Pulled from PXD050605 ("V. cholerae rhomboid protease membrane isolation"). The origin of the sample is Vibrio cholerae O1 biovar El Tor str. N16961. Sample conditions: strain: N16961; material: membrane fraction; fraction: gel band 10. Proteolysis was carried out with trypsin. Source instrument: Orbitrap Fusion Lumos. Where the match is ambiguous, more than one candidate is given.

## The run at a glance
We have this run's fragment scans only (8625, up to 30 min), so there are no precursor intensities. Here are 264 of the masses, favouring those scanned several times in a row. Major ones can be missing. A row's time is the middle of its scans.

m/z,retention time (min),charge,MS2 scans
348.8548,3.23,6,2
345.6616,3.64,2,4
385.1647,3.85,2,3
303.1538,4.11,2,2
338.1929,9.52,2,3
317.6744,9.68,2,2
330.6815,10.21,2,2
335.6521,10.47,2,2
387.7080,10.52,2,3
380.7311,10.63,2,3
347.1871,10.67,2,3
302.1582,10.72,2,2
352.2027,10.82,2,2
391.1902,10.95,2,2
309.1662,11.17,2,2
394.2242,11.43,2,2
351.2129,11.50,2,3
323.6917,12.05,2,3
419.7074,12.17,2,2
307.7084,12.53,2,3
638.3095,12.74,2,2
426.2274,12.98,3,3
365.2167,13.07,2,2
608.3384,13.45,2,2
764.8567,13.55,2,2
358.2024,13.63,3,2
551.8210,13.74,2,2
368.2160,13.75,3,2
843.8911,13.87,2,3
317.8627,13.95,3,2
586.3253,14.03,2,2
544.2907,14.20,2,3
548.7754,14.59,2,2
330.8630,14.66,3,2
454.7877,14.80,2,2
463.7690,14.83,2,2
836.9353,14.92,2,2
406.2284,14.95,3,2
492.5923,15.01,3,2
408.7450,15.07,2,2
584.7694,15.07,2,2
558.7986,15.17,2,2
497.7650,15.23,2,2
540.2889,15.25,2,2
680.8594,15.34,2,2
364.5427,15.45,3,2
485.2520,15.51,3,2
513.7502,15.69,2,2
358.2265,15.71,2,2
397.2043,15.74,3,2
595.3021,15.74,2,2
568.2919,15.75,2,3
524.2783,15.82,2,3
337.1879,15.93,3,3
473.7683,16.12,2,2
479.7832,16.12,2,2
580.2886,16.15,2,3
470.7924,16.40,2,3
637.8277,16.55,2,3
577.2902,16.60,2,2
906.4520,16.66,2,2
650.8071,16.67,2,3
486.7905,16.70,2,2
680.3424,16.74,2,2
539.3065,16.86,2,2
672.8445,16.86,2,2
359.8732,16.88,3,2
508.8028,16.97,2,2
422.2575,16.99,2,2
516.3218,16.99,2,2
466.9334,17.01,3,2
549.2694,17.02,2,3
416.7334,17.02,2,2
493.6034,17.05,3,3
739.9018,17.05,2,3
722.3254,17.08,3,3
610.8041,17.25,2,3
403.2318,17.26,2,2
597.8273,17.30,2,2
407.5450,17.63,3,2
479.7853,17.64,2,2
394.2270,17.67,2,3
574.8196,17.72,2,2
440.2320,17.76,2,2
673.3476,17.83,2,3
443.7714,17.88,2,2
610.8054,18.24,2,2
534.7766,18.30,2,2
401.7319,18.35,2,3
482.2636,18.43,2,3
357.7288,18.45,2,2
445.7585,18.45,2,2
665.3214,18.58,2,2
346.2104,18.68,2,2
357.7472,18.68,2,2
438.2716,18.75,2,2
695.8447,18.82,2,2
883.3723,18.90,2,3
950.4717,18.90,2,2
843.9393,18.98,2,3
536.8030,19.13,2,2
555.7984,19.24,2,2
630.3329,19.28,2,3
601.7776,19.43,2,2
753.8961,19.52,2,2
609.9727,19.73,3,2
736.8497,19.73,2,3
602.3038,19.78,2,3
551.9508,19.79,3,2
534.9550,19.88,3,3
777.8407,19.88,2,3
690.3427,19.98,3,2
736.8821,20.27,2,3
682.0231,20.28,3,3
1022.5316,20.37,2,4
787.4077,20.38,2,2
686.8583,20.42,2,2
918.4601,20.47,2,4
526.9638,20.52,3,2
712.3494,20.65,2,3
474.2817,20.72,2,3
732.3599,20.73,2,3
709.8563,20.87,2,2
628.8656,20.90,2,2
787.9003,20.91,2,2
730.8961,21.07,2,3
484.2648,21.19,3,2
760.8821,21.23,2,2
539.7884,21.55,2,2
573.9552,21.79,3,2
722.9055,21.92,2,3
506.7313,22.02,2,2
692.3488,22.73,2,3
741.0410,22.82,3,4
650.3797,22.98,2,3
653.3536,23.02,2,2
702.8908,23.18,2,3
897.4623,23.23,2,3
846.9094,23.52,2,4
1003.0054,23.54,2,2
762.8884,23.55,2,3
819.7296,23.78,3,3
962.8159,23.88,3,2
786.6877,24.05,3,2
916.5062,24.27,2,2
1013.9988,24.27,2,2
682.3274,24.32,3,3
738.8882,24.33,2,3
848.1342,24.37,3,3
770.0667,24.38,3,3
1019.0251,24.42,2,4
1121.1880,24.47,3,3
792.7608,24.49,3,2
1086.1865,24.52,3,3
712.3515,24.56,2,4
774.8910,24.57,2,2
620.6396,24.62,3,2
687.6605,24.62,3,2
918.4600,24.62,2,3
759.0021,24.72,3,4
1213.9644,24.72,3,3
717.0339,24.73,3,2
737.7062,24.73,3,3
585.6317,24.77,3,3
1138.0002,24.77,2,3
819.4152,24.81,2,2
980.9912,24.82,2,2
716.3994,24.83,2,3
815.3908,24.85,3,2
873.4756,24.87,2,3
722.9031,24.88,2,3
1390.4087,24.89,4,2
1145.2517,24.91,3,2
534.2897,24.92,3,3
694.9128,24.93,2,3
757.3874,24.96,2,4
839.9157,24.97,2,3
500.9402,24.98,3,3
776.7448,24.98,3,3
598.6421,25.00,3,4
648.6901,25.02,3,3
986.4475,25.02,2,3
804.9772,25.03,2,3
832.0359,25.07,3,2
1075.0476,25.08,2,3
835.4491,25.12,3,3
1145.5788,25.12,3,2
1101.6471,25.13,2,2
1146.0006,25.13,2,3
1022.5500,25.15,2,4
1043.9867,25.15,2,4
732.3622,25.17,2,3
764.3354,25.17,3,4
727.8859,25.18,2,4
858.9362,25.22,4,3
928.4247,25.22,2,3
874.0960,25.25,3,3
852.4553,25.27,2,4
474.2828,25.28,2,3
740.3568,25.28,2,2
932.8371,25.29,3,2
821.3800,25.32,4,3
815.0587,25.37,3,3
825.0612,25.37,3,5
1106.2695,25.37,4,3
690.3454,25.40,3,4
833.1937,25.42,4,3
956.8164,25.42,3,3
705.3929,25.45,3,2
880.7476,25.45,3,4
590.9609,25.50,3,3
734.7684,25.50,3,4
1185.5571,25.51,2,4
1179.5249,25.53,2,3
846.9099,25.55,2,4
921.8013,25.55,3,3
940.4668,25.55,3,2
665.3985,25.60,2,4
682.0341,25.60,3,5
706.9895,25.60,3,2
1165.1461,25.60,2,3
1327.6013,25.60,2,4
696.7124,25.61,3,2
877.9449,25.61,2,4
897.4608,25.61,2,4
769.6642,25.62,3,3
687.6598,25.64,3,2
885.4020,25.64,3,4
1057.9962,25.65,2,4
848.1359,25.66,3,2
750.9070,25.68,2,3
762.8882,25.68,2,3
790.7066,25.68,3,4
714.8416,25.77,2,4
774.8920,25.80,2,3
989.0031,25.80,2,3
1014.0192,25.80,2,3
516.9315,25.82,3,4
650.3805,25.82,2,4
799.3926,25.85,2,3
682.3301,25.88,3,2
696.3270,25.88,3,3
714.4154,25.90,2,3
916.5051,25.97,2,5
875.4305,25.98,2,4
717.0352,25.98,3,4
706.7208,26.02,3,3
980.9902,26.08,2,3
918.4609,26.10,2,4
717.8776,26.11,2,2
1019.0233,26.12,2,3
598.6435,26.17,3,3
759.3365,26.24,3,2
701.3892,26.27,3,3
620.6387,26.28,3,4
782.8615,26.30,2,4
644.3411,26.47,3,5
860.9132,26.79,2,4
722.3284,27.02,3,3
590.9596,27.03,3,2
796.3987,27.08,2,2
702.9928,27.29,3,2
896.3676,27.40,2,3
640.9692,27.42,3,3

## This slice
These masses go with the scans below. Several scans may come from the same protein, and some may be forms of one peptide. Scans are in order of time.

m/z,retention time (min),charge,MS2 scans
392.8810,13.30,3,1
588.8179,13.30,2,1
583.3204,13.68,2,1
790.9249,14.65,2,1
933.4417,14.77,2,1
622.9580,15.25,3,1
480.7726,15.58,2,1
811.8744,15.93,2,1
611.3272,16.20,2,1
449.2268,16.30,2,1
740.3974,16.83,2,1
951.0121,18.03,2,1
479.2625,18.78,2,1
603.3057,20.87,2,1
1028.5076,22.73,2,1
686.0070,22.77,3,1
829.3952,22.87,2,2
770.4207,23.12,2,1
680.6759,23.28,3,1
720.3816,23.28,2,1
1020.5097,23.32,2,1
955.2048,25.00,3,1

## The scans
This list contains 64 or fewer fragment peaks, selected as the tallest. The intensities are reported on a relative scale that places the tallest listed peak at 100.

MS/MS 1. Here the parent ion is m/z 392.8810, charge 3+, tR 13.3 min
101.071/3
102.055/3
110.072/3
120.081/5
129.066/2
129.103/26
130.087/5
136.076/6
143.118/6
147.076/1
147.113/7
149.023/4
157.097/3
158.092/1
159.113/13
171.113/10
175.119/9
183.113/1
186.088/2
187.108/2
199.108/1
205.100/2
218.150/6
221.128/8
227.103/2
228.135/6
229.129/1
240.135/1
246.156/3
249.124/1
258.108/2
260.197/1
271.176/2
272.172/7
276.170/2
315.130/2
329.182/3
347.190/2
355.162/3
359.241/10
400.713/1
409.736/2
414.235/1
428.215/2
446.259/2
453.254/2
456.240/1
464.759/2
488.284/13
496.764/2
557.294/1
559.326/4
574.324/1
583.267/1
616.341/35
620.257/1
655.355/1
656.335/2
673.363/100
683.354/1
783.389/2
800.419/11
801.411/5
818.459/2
Ranking: {"TFKPEQVEAK": "secure"}
Peak annotations: 101.07: imm Q | 102.06: imm E | 120.08: imm F | 129.10: y1-H2O | 130.09: y1-NH3 | 147.11: y1 | 218.15: y2 | 221.13: a2 | 229.13: b4-NH3^2 | 249.12: b2 | 329.18: y3-H2O | 347.19: y3 | 400.71: y7^2 | 446.26: y4 | 456.24: y8-NH3^2 | 464.76: y8^2 | 557.29: y5-NH3 | 574.32: y5 | 783.39: y7-NH3 | 800.42: y7
Apparently also in the isolation window: LGGAEIAR [z=2] - 171.11: b2 | 175.12: y1 | 228.14: b3 | 246.16: y2 | 359.24: y3 | 428.22: b5 | 488.28: y4 | 616.34: y6 | 673.36: y7

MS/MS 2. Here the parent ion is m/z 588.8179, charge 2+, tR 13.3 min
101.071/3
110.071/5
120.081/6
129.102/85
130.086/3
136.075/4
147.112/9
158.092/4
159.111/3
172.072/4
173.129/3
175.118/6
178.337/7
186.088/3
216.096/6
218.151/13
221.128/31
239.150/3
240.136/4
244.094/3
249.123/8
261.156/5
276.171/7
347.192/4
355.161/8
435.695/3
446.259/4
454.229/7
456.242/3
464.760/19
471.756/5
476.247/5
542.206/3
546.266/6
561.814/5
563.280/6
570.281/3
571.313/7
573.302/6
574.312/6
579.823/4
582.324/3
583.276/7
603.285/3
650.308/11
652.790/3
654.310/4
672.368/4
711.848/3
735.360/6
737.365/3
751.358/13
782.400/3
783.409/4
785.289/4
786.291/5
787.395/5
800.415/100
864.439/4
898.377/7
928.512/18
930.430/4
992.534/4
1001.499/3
Same neutral mass as scan 1, at another charge and at about the same time. The peaks in common include that scan's b2, y1, y2, y3, y4, y5, y7 and y8^2.
Ranking: {"TFKPEQVEAK": "secure"}
Peak annotations: 101.07: imm Q | 120.08: imm F | 129.10: y1-H2O | 130.09: y1-NH3 | 147.11: y1 | 218.15: y2 | 221.13: a2 | 249.12: b2 | 276.17: internal FK | 347.19: y3 | 355.16: internal PEQ | 446.26: y4 | 454.23: internal PEQV | 456.24: y8-NH3^2 | 464.76: y8^2 | 574.31: y5 | 583.28: internal PEQVE | 654.31: internal PEQVEA | 782.40: y7-H2O | 800.42: y7 | 928.51: y8
Apparently also in the isolation window: NEQM[Oxidation]HELLTSSGSANK [z=3] - 244.09: b2 | 261.16: y2 | 476.25: y5 | 563.28: y6 | 650.31: y7 | 751.36: y8 | 785.29: b6 | 864.44: y9 | 898.38: b7

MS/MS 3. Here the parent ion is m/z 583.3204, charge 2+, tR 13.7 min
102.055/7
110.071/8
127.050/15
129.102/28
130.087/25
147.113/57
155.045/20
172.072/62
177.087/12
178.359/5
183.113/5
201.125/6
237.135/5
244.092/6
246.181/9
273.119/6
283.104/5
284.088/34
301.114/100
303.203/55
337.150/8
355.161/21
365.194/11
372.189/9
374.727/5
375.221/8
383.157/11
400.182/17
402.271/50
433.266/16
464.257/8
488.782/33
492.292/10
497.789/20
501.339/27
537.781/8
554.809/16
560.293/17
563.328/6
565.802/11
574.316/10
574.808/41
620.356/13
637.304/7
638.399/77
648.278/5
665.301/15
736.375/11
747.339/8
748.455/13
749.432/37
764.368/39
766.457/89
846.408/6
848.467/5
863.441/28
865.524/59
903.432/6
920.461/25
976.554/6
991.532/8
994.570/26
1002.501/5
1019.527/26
Ranking: {"GNEVQHVVGVK": "secure"}
Peak annotations: 102.06: imm E | 110.07: imm H | 129.10: y1-H2O | 130.09: y1-NH3 | 147.11: y1 | 155.05: b2-NH3 | 172.07: b2 | 237.14: internal HV | 244.09: internal NE | 246.18: y2 | 273.12: a3 | 283.10: b3-H2O | 284.09: b3-NH3 | 301.11: b3 | 303.20: y3 | 365.19: internal VQH | 372.19: a4 | 375.22: y7-NH3^2 | 383.16: b4-NH3 | 400.18: b4 | 402.27: y4 | 433.27: y8^2 | 488.78: y9-H2O^2 | 497.79: y9^2 | 501.34: y5 | 554.81: y10^2 | 574.32: p-H2O^2 | 574.81: p-NH3^2 | 637.30: a6 | 638.40: y6 | 648.28: b6-NH3 | 665.30: b6 | 736.38: a7 | 747.34: b7-NH3 | 749.43: y7-NH3 | 764.37: b7 | 766.46: y7 | 846.41: b8-NH3 | 863.44: b8 | 865.52: y8 | 903.43: b9-NH3 | 920.46: b9 | 976.55: y9-H2O | 991.53: a10 | 994.57: y9 | 1002.50: b10-NH3 | 1019.53: b10

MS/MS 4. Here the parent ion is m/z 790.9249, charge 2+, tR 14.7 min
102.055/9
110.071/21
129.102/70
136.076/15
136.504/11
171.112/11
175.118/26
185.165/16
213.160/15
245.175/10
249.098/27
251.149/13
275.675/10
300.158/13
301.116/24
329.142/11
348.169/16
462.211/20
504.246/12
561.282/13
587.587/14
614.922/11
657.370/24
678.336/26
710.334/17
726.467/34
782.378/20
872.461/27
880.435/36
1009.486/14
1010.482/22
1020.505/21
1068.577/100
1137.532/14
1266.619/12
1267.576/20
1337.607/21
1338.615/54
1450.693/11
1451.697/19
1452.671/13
Ranking: {"IVDGQPVSQPGQTVR": "probable"}
Peak annotations: 175.12: y1 | 185.17: a2 | 213.16: b2 | 301.12: internal DGQ | 657.37: y6 | 872.46: y8 | 1068.58: y10

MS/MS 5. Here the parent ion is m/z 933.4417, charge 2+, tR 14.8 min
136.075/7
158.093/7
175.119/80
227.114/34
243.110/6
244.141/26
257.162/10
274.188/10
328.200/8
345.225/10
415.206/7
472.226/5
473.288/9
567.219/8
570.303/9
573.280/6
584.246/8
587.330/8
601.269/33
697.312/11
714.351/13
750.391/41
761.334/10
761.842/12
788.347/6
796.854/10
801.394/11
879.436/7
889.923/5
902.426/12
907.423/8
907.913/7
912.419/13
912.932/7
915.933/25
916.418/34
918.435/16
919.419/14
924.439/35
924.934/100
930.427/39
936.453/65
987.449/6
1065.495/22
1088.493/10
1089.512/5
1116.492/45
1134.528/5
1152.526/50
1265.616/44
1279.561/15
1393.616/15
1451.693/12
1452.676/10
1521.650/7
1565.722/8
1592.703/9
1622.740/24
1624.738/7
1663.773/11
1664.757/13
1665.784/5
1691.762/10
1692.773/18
Ranking: {"SRGNGELSEGEYNQAVR": "secure"}
Peak annotations: 136.08: imm Y | 158.09: y1-NH3 | 175.12: y1 | 227.11: b2-NH3 | 243.11: internal NQ | 244.14: b2 | 257.16: y2-NH3 | 274.19: y2 | 328.20: y3-NH3 | 345.23: y3 | 415.21: b4 | 472.23: b5 | 473.29: y4 | 570.30: y5-NH3 | 584.25: b6-NH3 | 587.33: y5 | 601.27: b6 | 714.35: b7 | 750.39: y6 | 761.33: b14^2 | 761.84: b14^2 iso1 | 796.85: b15^2 | 801.39: b8 | 879.44: y7 | 889.92: y16^2 | 912.42: b9-H2O | 918.44: y8-H2O | 919.42: y8-NH3 | 924.44: p-H2O^2 | 924.93: p-NH3^2 | 930.43: b9 | 936.45: y8 | 987.45: b10 | 1065.50: y9 | 1088.49: a11 | 1116.49: b11 | 1134.53: y10-H2O | 1152.53: y10 | 1265.62: y11 | 1279.56: b12 | 1521.65: b14 | 1565.72: y14 | 1592.70: b15 | 1622.74: y15 | 1663.77: a16 | 1691.76: b16 | 1692.77: b16 iso1

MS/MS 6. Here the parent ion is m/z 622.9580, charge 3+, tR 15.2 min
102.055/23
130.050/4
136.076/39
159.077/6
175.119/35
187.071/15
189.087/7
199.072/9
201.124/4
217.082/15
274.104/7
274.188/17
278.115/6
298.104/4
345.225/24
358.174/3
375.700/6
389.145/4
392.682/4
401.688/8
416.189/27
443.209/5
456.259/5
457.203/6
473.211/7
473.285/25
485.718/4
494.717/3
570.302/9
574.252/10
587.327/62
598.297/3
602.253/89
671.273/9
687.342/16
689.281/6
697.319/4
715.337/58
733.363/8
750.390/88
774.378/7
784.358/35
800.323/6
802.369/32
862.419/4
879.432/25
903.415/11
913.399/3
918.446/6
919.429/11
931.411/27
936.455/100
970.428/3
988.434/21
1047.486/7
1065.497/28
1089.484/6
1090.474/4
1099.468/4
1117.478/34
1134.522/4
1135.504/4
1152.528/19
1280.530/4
Against scan 5, the neutral mass is about 0.98 Da heavier. Shared peaks include scan 5's y3, y4, y5, y6, y7, y8, y9 and y10. Moved by the same mass: that scan's b4 to 416.19, b5 to 473.21, b6 to 602.25, b7 to 715.34, b8 to 802.37.
Ranking: {"SRGN[Deamidated]GELSEGEYNQAVR": "probable"}
Peak annotations: 102.06: imm E | 136.08: imm Y | 159.08: internal GE-CO | 175.12: y1 | 187.07: internal GE | 189.09: internal SE-CO | 199.07: internal SE-H2O | 201.12: internal LS | 217.08: internal SE | 274.10: internal SEG | 274.19: y2 | 278.12: internal YN | 345.23: y3 | 358.17: b7^2 | 375.70: y6^2 | 392.68: b8-H2O^2 | 401.69: b8^2 | 416.19: b4 | 456.26: y4-NH3 | 457.20: b9-H2O^2 | 473.21: b5 | 473.29: y4 | 485.72: b10-H2O^2 | 494.72: b10^2 | 570.30: y5-NH3 | 587.33: y5 | 602.25: b6 | 687.34: a7 | 689.28: b13-NH3^2 | 715.34: b7 | 733.36: y6-NH3 | 750.39: y6 | 774.38: a8 | 784.36: b8-H2O | 802.37: b8 | 879.43: y7 | 903.42: a9 | 913.40: b9-H2O | 918.45: y8-H2O | 919.43: y8-NH3 | 931.41: b9 | 936.46: y8 | 970.43: b10-H2O | 988.43: b10 | 1047.49: y9-H2O | 1065.50: y9 | 1089.48: a11 | 1099.47: b11-H2O | 1117.48: b11 | 1134.52: y10-H2O | 1135.50: y10-NH3 | 1152.53: y10 | 1280.53: b12

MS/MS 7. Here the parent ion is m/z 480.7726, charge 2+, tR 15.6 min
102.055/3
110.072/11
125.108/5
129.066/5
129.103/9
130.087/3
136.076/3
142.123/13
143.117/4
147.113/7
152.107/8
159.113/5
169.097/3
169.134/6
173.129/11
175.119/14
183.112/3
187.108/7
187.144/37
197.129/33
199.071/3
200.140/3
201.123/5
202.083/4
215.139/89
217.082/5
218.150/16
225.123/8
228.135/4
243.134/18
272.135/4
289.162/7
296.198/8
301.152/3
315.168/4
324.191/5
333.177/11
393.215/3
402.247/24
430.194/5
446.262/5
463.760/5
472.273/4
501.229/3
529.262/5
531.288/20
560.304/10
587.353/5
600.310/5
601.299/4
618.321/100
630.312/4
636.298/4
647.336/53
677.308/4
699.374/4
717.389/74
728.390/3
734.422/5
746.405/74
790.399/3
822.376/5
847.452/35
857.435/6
Ranking: {"LTVSNLDAK": "secure"}
Peak annotations: 129.10: y1-H2O | 130.09: y1-NH3 | 147.11: y1 | 159.11: internal VS-CO | 169.10: internal VS-H2O | 187.11: internal VS | 187.14: a2 | 197.13: b2-H2O | 200.14: y2-H2O | 201.12: y2-NH3 | 202.08: internal SN | 215.14: b2 | 218.15: y2 | 228.14: internal NL | 296.20: b3-H2O | 301.15: internal VSN | 315.17: y3-H2O | 333.18: y3 | 430.19: internal SNLD | 446.26: y4 | 560.30: y5 | 630.31: y6-NH3 | 647.34: y6 | 728.39: y7-H2O | 746.41: y7 | 847.45: y8
Apparently also in the isolation window: EIVSELNR [z=2] - 175.12: y1 | 243.13: b2 | 289.16: y2 | 402.25: y3 | 531.29: y4 | 618.32: y5 | 717.39: y6

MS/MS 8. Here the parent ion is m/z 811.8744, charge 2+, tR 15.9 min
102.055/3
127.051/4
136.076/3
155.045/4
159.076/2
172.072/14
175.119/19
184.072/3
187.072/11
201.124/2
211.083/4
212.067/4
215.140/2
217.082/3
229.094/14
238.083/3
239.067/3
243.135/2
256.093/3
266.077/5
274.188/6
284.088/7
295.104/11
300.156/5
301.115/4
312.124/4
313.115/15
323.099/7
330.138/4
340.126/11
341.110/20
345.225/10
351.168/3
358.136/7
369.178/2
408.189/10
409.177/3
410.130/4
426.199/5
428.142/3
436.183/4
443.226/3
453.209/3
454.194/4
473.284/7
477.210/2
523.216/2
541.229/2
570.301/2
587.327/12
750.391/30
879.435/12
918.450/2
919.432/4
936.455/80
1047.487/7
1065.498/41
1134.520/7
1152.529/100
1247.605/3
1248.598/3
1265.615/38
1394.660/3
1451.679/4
Against scan 5, the neutral mass is about 243.13 Da lighter. The peaks in common include that scan's y4, y5, y6, y7, y8, y9, y10 and y11. Shifted by that mass: that scan's b4 to 172.07 (b2 here), b5 to 229.09 (b3 here), b6 to 358.14 (b4 here).
Ranking: {"GNGELSEGEYNQAVR": "secure"}
Peak annotations: 102.06: imm E | 136.08: imm Y | 155.05: b2-NH3 | 159.08: internal GE-CO | 172.07: b2 | 175.12: y1 | 187.07: internal GE | 201.12: internal LS | 211.08: b3-H2O | 212.07: b3-NH3 | 215.14: internal EL-CO | 217.08: internal SE | 229.09: b3 | 243.14: internal EL | 274.19: y2 | 300.16: internal GEL | 301.12: internal NGE | 340.13: b4-H2O | 341.11: b4-NH3 | 345.23: y3 | 358.14: b4 | 453.21: b5-H2O | 454.19: b5-NH3 | 473.28: y4 | 477.21: internal YNQA | 541.23: b6-NH3 | 570.30: y5-NH3 | 587.33: y5 | 750.39: y6 | 879.44: y7 | 918.45: y8-H2O | 919.43: y8-NH3 | 936.46: y8 | 1047.49: y9-H2O | 1065.50: y9 | 1134.52: y10-H2O | 1152.53: y10 | 1247.61: y11-H2O | 1248.60: y11-NH3 | 1265.62: y11 | 1394.66: y12 | 1451.68: y13

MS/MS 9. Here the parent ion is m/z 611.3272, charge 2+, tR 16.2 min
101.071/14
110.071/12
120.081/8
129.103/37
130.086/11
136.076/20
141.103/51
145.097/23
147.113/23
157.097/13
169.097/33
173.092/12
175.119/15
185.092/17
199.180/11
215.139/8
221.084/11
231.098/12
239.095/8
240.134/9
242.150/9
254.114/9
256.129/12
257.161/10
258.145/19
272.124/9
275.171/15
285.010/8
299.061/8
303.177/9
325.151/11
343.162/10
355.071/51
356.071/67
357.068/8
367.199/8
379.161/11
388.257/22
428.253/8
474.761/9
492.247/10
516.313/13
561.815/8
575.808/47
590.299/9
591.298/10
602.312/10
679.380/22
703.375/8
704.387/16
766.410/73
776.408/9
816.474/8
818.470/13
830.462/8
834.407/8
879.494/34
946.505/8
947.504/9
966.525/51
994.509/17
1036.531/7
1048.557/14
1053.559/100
Ranking: {"APSSLSYQIQK": "secure"}
Peak annotations: 101.07: imm Q | 129.10: y1-H2O | 130.09: y1-NH3 | 136.08: imm Y | 141.10: a2 | 147.11: y1 | 157.10: internal PS-CO | 169.10: b2 | 185.09: internal PS | 242.15: internal QI | 254.11: internal PSS-H2O | 256.13: b3 | 257.16: y2-H2O | 258.15: y2-NH3 | 272.12: internal PSS | 275.17: y2 | 325.15: b4-H2O | 343.16: b4 | 379.16: internal SYQ | 388.26: y3 | 474.76: y8-H2O^2 | 492.25: internal LSYQ | 516.31: y4 | 575.81: y10^2 | 679.38: y5 | 766.41: y6 | 834.41: b8 | 879.49: y7 | 966.53: y8 | 1036.53: y9-NH3 | 1053.56: y9

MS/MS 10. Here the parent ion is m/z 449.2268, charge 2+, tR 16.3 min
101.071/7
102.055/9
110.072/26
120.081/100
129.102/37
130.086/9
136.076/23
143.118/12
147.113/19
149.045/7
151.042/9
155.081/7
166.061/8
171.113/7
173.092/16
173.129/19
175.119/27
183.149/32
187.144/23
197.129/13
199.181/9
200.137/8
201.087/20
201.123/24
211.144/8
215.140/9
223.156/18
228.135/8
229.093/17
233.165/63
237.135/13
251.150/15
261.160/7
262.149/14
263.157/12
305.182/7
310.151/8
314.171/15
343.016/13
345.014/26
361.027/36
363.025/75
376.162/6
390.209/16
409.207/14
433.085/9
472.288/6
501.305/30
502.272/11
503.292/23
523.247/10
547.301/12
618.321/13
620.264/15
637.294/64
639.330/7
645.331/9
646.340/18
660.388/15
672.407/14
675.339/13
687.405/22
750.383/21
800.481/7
Ranking: {"FINNFDK": "probable"}
Peak annotations: 120.08: imm F | 129.10: y1-H2O | 130.09: y1-NH3 | 147.11: y1 | 233.17: a2 | 261.16: b2 | 376.16: internal NNF | 409.21: y3 | 523.25: y4 | 620.26: y5-NH3 | 637.29: y5 | 750.38: y6

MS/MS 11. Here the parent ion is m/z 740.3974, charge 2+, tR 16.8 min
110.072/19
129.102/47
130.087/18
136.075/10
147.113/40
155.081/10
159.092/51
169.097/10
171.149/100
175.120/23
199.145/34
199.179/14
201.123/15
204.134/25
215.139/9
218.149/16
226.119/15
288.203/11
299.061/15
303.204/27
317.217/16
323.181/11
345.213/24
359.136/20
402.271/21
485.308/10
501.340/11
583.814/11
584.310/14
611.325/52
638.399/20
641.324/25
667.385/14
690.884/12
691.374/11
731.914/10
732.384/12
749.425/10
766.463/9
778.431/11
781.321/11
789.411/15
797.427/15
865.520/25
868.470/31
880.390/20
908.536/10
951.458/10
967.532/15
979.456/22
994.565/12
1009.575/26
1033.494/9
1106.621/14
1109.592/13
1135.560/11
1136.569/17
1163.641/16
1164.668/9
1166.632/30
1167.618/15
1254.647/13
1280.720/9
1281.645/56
Relative to scan 3, this peptide measures about 314.15 Da heavier. Recurring here: that scan's y1, y3, y4, y5, y6, y7, y8 and y9. Moved by the same mass: scan 3's b6 to 979.46 (b9 here).
Ranking: {"VVDGN[Deamidated]EVQHVVGVK": "secure"}
Peak annotations: 110.07: imm H | 129.10: y1-H2O | 130.09: y1-NH3 | 147.11: y1 | 171.15: a2 | 199.15: b2 | 303.20: y3 | 402.27: y4 | 501.34: y5 | 583.81: y11^2 | 584.31: y11^2 iso1 | 638.40: y6 | 641.32: y12^2 | 749.43: y7-NH3 | 766.46: y7 | 865.52: y8 | 951.46: a9 | 979.46: b9 | 994.57: y9 | 1109.59: y10 | 1166.63: y11 | 1281.65: y12

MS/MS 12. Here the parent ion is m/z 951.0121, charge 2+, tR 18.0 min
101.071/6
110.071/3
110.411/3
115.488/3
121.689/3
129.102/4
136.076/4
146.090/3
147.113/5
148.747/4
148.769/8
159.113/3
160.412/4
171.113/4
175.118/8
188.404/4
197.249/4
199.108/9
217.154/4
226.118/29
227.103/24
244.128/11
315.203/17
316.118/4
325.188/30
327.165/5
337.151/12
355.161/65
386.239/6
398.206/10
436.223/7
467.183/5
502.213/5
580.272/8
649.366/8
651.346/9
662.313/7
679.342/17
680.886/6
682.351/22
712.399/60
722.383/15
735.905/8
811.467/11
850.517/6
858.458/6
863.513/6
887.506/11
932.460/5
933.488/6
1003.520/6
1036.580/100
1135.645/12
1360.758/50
Ranking: {"SVPEQPQVPQVPTQAPAK": "probable"}
Peak annotations: 101.07: imm Q | 129.10: y1-H2O | 147.11: y1 | 159.11: a2 | 171.11: internal PT-CO | 199.11: internal PT | 226.12: internal QP | 227.10: internal PE | 315.20: y3 | 325.19: internal PQV | 327.17: internal PTQ | 337.15: internal PEQ-H2O | 355.16: internal PEQ | 386.24: y4 | 398.21: internal PTQA | 580.27: internal PEQPQ | 649.37: internal PQVPQV | 651.35: internal PQVPTQ | 679.34: internal PEQPQV | 680.89: y13^2 | 712.40: y7 | 735.91: y14-H2O^2 | 811.47: y8 | 1036.58: y10 | 1135.65: y11 | 1360.76: y13

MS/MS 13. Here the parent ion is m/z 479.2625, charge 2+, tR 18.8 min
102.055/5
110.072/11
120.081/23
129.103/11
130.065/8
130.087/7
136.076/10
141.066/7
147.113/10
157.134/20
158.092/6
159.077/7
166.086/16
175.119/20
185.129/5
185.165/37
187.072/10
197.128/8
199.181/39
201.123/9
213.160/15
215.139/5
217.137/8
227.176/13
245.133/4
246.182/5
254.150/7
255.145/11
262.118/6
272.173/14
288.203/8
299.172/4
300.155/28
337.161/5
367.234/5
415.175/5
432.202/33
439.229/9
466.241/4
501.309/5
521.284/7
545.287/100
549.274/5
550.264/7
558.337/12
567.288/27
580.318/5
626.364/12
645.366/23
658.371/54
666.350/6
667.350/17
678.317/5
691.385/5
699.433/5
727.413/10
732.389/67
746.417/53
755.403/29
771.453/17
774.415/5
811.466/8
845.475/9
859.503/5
Ranking: {"ADLLIC[Carbamidomethyl]PR": "secure"}
Peak annotations: 158.09: y1-NH3 | 159.08: a2 | 175.12: y1 | 187.07: b2 | 255.15: y2-NH3 | 272.17: y2 | 300.16: b3 | 415.18: y3-NH3 | 432.20: y3 | 545.29: y4 | 658.37: y5 | 771.45: y6

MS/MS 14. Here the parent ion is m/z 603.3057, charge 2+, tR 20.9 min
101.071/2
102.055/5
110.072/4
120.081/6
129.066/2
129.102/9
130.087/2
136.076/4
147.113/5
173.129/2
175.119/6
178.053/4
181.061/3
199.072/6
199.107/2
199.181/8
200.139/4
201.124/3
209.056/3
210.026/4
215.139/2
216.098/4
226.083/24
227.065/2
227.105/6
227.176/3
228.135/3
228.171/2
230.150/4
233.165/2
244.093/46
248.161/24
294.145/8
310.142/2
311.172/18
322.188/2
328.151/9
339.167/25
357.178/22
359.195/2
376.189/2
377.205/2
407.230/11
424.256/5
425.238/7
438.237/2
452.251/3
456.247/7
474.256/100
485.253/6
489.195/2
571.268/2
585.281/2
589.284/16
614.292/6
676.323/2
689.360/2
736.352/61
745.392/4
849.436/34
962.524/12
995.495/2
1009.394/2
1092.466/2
Ranking: {"ENLIFDPETK": "secure"}
Peak annotations: 102.06: a1 | 120.08: imm F | 129.10: y1-H2O | 130.09: y1-NH3 | 147.11: y1 | 199.11: internal PE-CO | 199.18: internal LI-CO | 200.14: internal NL-CO | 216.10: a2 | 226.08: b2-H2O | 227.07: b2-NH3 | 227.11: internal PE | 227.18: internal LI | 228.14: internal NL | 230.15: y2-H2O | 244.09: b2 | 248.16: y2 | 310.14: internal PET-H2O | 328.15: internal PET | 339.17: b3-H2O | 357.18: b3 | 359.20: y3-H2O | 376.19: internal IFD | 377.21: y3 | 452.25: b4-H2O | 456.25: y4-H2O | 474.26: y4 | 489.20: internal FDPE | 571.27: y5-H2O | 589.28: y5 | 736.35: y6 | 849.44: y7 | 962.52: y8

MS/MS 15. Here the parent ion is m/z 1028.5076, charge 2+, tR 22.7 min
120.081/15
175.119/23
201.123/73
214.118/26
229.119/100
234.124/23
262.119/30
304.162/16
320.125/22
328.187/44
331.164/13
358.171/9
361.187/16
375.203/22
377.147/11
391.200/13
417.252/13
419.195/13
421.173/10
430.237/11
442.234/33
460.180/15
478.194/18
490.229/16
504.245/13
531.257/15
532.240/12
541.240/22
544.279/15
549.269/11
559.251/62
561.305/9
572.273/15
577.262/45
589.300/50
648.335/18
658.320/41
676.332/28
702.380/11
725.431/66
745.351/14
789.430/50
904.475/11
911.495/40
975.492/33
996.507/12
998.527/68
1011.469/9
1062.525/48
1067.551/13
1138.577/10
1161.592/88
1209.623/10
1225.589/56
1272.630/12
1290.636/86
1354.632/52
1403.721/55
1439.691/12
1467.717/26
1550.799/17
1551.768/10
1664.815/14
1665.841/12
Ranking: {"DLVNFLEYSGEPM[Oxidation]KLER": "secure"}
Peak annotations: 120.08: imm F | 175.12: y1 | 201.12: a2 | 229.12: b2 | 304.16: y2 | 328.19: b3 | 361.19: internal VNF | 375.20: internal NFL | 442.23: b4 | 504.25: internal NFLE | 561.31: a5 | 572.27: b5-NH3 | 589.30: b5 | 702.38: b6 | 725.43: y6-CH4SO | 789.43: y6 | 911.50: y8-CH4SO | 975.49: y8 | 996.51: p-CH4SO^2 | 998.53: y9-CH4SO | 1062.53: y9 | 1161.59: y10-CH4SO | 1225.59: y10 | 1290.64: y11-CH4SO | 1354.63: y11 | 1403.72: y12-CH4SO | 1467.72: y12

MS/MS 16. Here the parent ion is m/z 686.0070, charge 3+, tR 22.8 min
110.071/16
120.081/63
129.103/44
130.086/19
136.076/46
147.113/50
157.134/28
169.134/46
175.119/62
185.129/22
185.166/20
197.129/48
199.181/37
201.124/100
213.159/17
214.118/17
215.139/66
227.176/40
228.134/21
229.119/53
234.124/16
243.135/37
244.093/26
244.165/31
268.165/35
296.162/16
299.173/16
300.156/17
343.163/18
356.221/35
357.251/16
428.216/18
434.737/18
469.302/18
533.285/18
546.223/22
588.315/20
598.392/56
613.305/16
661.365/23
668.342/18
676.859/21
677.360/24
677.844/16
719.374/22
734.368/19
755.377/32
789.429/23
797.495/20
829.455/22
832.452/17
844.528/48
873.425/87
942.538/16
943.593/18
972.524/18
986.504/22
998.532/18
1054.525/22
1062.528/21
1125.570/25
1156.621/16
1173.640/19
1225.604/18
The same neutral mass as scan 15, at another charge and at about the same time. The peaks in common include scan 15's b2, y1, y6, y9 and y10.
Ranking: {"DLVNFLEYSGEPM[Oxidation]KLER": "probable"}
Peak annotations: 120.08: imm F | 136.08: imm Y | 175.12: y1 | 201.12: a2 | 229.12: b2 | 613.31: y10^2 | 734.37: y12^2 | 789.43: y6 | 998.53: y9-CH4SO | 1062.53: y9 | 1225.60: y10

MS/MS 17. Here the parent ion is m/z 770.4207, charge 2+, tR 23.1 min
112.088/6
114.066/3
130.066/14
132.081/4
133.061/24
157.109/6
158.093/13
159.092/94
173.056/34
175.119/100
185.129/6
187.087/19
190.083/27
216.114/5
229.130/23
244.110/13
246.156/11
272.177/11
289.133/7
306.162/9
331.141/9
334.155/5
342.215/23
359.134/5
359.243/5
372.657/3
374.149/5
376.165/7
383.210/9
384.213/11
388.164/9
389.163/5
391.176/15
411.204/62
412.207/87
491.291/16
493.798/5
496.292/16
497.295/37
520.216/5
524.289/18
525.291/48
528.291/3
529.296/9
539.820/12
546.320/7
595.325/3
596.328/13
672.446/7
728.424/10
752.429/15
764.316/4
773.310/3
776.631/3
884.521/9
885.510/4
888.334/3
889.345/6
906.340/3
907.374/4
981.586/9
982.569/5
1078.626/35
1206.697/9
Ranking: {"WFGAPPPDLTLVAR": "secure"}
Peak annotations: 112.09: imm R-NH3 | 157.11: y1-H2O | 158.09: y1-NH3 | 159.09: imm W | 175.12: y1 | 229.13: y2-NH3 | 246.16: y2 | 306.16: a2 | 334.16: b2 | 391.18: b3 | 491.29: y9^2 | 539.82: y10^2 | 595.33: y12-NH3^2 | 672.45: y6 | 884.52: y8 | 981.59: y9 | 1078.63: y10 | 1206.70: y12

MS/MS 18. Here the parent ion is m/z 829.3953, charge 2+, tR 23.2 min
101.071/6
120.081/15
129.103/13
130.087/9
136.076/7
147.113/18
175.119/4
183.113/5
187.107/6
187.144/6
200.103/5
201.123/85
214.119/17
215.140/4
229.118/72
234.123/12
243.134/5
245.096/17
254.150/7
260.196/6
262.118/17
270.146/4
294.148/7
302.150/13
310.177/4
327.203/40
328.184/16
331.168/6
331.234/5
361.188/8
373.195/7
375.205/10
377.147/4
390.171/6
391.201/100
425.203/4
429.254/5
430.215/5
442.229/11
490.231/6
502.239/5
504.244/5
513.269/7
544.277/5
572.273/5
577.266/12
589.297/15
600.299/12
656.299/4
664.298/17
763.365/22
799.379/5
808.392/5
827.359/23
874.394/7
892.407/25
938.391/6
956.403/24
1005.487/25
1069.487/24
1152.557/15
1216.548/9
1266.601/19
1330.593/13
Relative to scan 16, this peptide measures about 398.22 Da lighter. Recurring here: scan 16's b2. Shifted by that mass: scan 16's y6 to 391.20 (y3 here), y9 to 664.30 (y6 here).
Ranking: {"DLVNFLEYSGEPM[Oxidation]K": "secure"}
Peak annotations: 120.08: imm F | 129.10: y1-H2O | 130.09: y1-NH3 | 136.08: imm Y | 147.11: y1 | 201.12: a2 | 214.12: internal VN | 215.14: internal LE-CO | 229.12: b2 | 234.12: internal NF-CO | 243.13: internal LE | 245.10: internal PM[Oxidation] | 262.12: internal NF | 294.15: y2 | 310.18: b3-H2O | 327.20: y3-CH4SO | 328.18: b3 | 361.19: internal VNF | 375.21: internal NFL | 391.20: y3 | 425.20: b4-NH3 | 442.23: b4 | 504.24: internal NFLE | 513.27: y5-CH4SO | 572.27: b5-NH3 | 577.27: y5 | 589.30: b5 | 600.30: y6-CH4SO | 664.30: y6 | 763.37: y13-NH3^2 | 827.36: y7 | 892.41: y8-CH4SO | 938.39: y8-H2O | 956.40: y8 | 1005.49: y9-CH4SO | 1069.49: y9 | 1152.56: y10-CH4SO | 1216.55: y10 | 1266.60: y11-CH4SO | 1330.59: y11

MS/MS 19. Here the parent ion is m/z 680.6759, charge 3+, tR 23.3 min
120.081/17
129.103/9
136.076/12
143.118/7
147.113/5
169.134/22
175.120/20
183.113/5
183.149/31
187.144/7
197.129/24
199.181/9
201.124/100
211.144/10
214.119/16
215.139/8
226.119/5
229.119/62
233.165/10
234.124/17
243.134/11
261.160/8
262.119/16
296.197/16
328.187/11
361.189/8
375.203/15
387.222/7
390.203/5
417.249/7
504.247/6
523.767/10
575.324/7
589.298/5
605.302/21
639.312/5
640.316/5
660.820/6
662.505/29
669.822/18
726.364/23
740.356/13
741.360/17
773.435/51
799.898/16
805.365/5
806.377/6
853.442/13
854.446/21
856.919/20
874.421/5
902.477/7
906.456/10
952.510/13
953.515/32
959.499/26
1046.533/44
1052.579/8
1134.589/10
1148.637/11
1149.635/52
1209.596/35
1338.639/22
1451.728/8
Against scan 16, this peptide measures about 15.99 Da lighter. Recurring here: that scan's b2 and y1. Shifted by that mass, divided by the ion's charge: scan 16's y6 to 773.44, y9 to 1046.53, y10 to 1209.60, y10^2 to 605.30, y12^2 to 726.36.
Ranking: {"DLVNFLEYSGEPMKLER": "secure"}
Peak annotations: 120.08: imm F | 136.08: imm Y | 175.12: y1 | 201.12: a2 | 214.12: internal VN | 215.14: internal LE-CO | 229.12: b2 | 233.17: internal FL-CO | 234.12: internal NF-CO | 243.13: internal LE | 261.16: internal FL | 262.12: internal NF | 328.19: b3 | 361.19: internal VNF | 375.20: internal NFL | 387.22: y6^2 | 390.20: internal FLE | 417.25: y3 | 504.25: internal NFLE | 523.77: y9^2 | 589.30: b5 | 605.30: y10^2 | 660.82: y11-H2O^2 | 669.82: y11^2 | 726.36: y12^2 | 773.44: y6 | 799.90: y13^2 | 856.92: y14^2 | 902.48: y7 | 906.46: y15^2 | 959.50: y8 | 1046.53: y9 | 1209.60: y10 | 1338.64: y11 | 1451.73: y12

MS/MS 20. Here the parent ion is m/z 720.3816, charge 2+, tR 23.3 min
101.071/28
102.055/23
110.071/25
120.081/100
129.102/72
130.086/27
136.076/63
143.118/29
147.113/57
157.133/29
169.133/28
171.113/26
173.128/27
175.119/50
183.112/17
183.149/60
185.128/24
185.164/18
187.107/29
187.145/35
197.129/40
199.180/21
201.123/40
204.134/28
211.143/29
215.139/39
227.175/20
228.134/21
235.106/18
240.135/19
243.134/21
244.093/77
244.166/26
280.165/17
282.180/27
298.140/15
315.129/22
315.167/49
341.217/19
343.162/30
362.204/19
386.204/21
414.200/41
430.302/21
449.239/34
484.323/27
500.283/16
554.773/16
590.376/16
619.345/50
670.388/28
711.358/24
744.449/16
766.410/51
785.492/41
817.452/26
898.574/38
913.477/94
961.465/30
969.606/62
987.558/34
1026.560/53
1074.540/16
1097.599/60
Ranking: {"AGDVAIFFGLSGTGK": "secure"}
Peak annotations: 101.07: a2 | 120.08: imm F | 129.10: y1-H2O | 130.09: y1-NH3 | 147.11: y1 | 187.11: y2-NH3 | 204.13: y2 | 244.09: b3 | 315.17: a4 | 343.16: b4 | 362.20: y4 | 386.20: a5 | 414.20: b5 | 449.24: y5 | 619.35: y7 | 766.41: y8 | 913.48: y9 | 1026.56: y10 | 1097.60: y11

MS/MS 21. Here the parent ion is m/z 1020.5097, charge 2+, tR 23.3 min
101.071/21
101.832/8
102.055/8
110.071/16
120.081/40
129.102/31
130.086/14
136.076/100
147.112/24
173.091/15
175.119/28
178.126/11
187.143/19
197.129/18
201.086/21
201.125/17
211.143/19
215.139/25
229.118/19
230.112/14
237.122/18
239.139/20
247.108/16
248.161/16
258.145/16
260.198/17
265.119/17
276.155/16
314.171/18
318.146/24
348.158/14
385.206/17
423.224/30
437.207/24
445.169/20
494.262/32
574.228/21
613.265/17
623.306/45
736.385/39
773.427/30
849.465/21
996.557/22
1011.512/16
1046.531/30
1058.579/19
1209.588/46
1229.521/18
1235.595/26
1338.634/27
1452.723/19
Same neutral mass as scan 19, in a different charge state and at about the same time. Recurring here: that scan's b2, y1, y6, y9, y10 and y11.
Ranking: {"DLVNFLEYSGEPMKLER": "probable"}
Peak annotations: 102.06: imm E | 120.08: imm F | 136.08: imm Y | 175.12: y1 | 201.13: a2 | 229.12: b2 | 773.43: y6 | 1046.53: y9 | 1209.59: y10 | 1338.63: y11

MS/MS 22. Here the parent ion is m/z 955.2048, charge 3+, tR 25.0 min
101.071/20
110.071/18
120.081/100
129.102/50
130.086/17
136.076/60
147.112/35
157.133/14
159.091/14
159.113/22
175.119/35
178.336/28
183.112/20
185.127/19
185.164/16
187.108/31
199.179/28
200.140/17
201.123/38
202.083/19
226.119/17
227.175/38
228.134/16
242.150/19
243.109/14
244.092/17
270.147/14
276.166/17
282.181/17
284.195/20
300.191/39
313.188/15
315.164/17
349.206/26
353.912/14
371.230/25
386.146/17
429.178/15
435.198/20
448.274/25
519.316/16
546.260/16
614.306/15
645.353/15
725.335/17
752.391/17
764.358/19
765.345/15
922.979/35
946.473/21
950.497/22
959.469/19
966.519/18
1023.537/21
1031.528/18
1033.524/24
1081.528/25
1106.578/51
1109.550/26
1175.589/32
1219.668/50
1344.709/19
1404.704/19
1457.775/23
Ranking: {"SVLAPVLDNNPIALQVLGVC[Carbamidomethyl]SALAVTTK": "probable"}
Peak annotations: 101.07: imm Q | 129.10: y1-H2O | 130.09: y1-NH3 | 147.11: y1 | 159.11: a2 | 187.11: b2 | 282.18: b3-H2O | 284.20: internal VLA | 300.19: b3 | 313.19: internal ALQ | 349.21: y3 | 371.23: b4 | 448.27: y4 | 519.32: y5 | 950.50: y9 | 1023.54: b10 | 1106.58: y11 | 1219.67: y12

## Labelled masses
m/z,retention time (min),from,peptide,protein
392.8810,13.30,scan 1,TFKPEQVEAK,nqrD
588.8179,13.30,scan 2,TFKPEQVEAK,nqrD
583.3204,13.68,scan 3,GNEVQHVVGVK,"Ubiquinol--cytochrome c reductase, cytochrome c1 (Q9KUE6)"
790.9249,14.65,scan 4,IVDGQPVSQPGQTVR,Protein TonB (Q9KRU0)
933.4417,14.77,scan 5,SRGNGELSEGEYNQAVR,"Ubiquinol--cytochrome c reductase, cytochrome c1 (Q9KUE6)"
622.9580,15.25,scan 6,SRGN[Deamidated]GELSEGEYNQAVR,"Ubiquinol--cytochrome c reductase, cytochrome c1 (Q9KUE6)"
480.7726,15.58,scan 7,LTVSNLDAK,"Transcriptional regulator, LysR family (Q9KM14)"
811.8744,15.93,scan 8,GNGELSEGEYNQAVR,"Ubiquinol--cytochrome c reductase, cytochrome c1 (Q9KUE6)"
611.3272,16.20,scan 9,APSSLSYQIQK,"Transcriptional regulator, LysR family (Q9KM14)"
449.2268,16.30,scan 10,FINNFDK,pckA
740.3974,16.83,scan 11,VVDGN[Deamidated]EVQHVVGVK,"Ubiquinol--cytochrome c reductase, cytochrome c1 (Q9KUE6)"
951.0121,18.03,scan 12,SVPEQPQVPQVPTQAPAK,Protein TonB (Q9KRU0)
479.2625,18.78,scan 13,ADLLIC[Carbamidomethyl]PR,"Transcriptional regulator, LysR family (Q9KM14)"
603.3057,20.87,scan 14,ENLIFDPETK,"Ubiquinol--cytochrome c reductase, cytochrome c1 (Q9KUE6)"
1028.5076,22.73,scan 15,DLVNFLEYSGEPM[Oxidation]KLER,"Ubiquinol--cytochrome c reductase, cytochrome c1 (Q9KUE6)"
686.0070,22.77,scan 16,DLVNFLEYSGEPM[Oxidation]KLER,"Ubiquinol--cytochrome c reductase, cytochrome c1 (Q9KUE6)"
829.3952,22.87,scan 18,DLVNFLEYSGEPM[Oxidation]K,"Ubiquinol--cytochrome c reductase, cytochrome c1 (Q9KUE6)"
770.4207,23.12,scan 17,WFGAPPPDLTLVAR,"Ubiquinol--cytochrome c reductase, cytochrome c1 (Q9KUE6)"
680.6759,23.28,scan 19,DLVNFLEYSGEPMKLER,"Ubiquinol--cytochrome c reductase, cytochrome c1 (Q9KUE6)"
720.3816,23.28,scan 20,AGDVAIFFGLSGTGK,pckA
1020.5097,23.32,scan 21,DLVNFLEYSGEPMKLER,"Ubiquinol--cytochrome c reductase, cytochrome c1 (Q9KUE6)"
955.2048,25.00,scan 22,SVLAPVLDNNPIALQVLGVC[Carbamidomethyl]SALAVTTK,nqrD

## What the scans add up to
- Scans 1, 2 and 22: 2 peptides of Na(+)-translocating NADH-quinone reductase subunit D (nqrD, Q9X4Q6). These scans cover residues 10-37 and 200-209 of its 210 residues.
- Scans 3, 5, 6, 8, 11, 14, 15, 16, 17, 18, 19 and 21: 8 peptides of Ubiquinol--cytochrome c reductase, cytochrome c1 (VC_0575, Q9KUE6). These scans cover residues 76-85, 102-115 and 168-215 of its 245 residues.
- Scans 4 and 12: 2 peptides of Protein TonB (VC_1544, Q9KRU0). These scans cover residues 59-76 and 185-199 of its 206 residues.
- Scans 7, 9 and 13: 3 peptides of Transcriptional regulator, LysR family (VC_A0575, Q9KM14). These scans cover residues 32-42, 144-151 and 220-228 of its 295 residues.
- Scans 10 and 20: 2 peptides of Phosphoenolpyruvate carboxykinase (ATP) (pckA, Q9KNK0). These scans cover residues 241-255 and 518-524 of its 542 residues.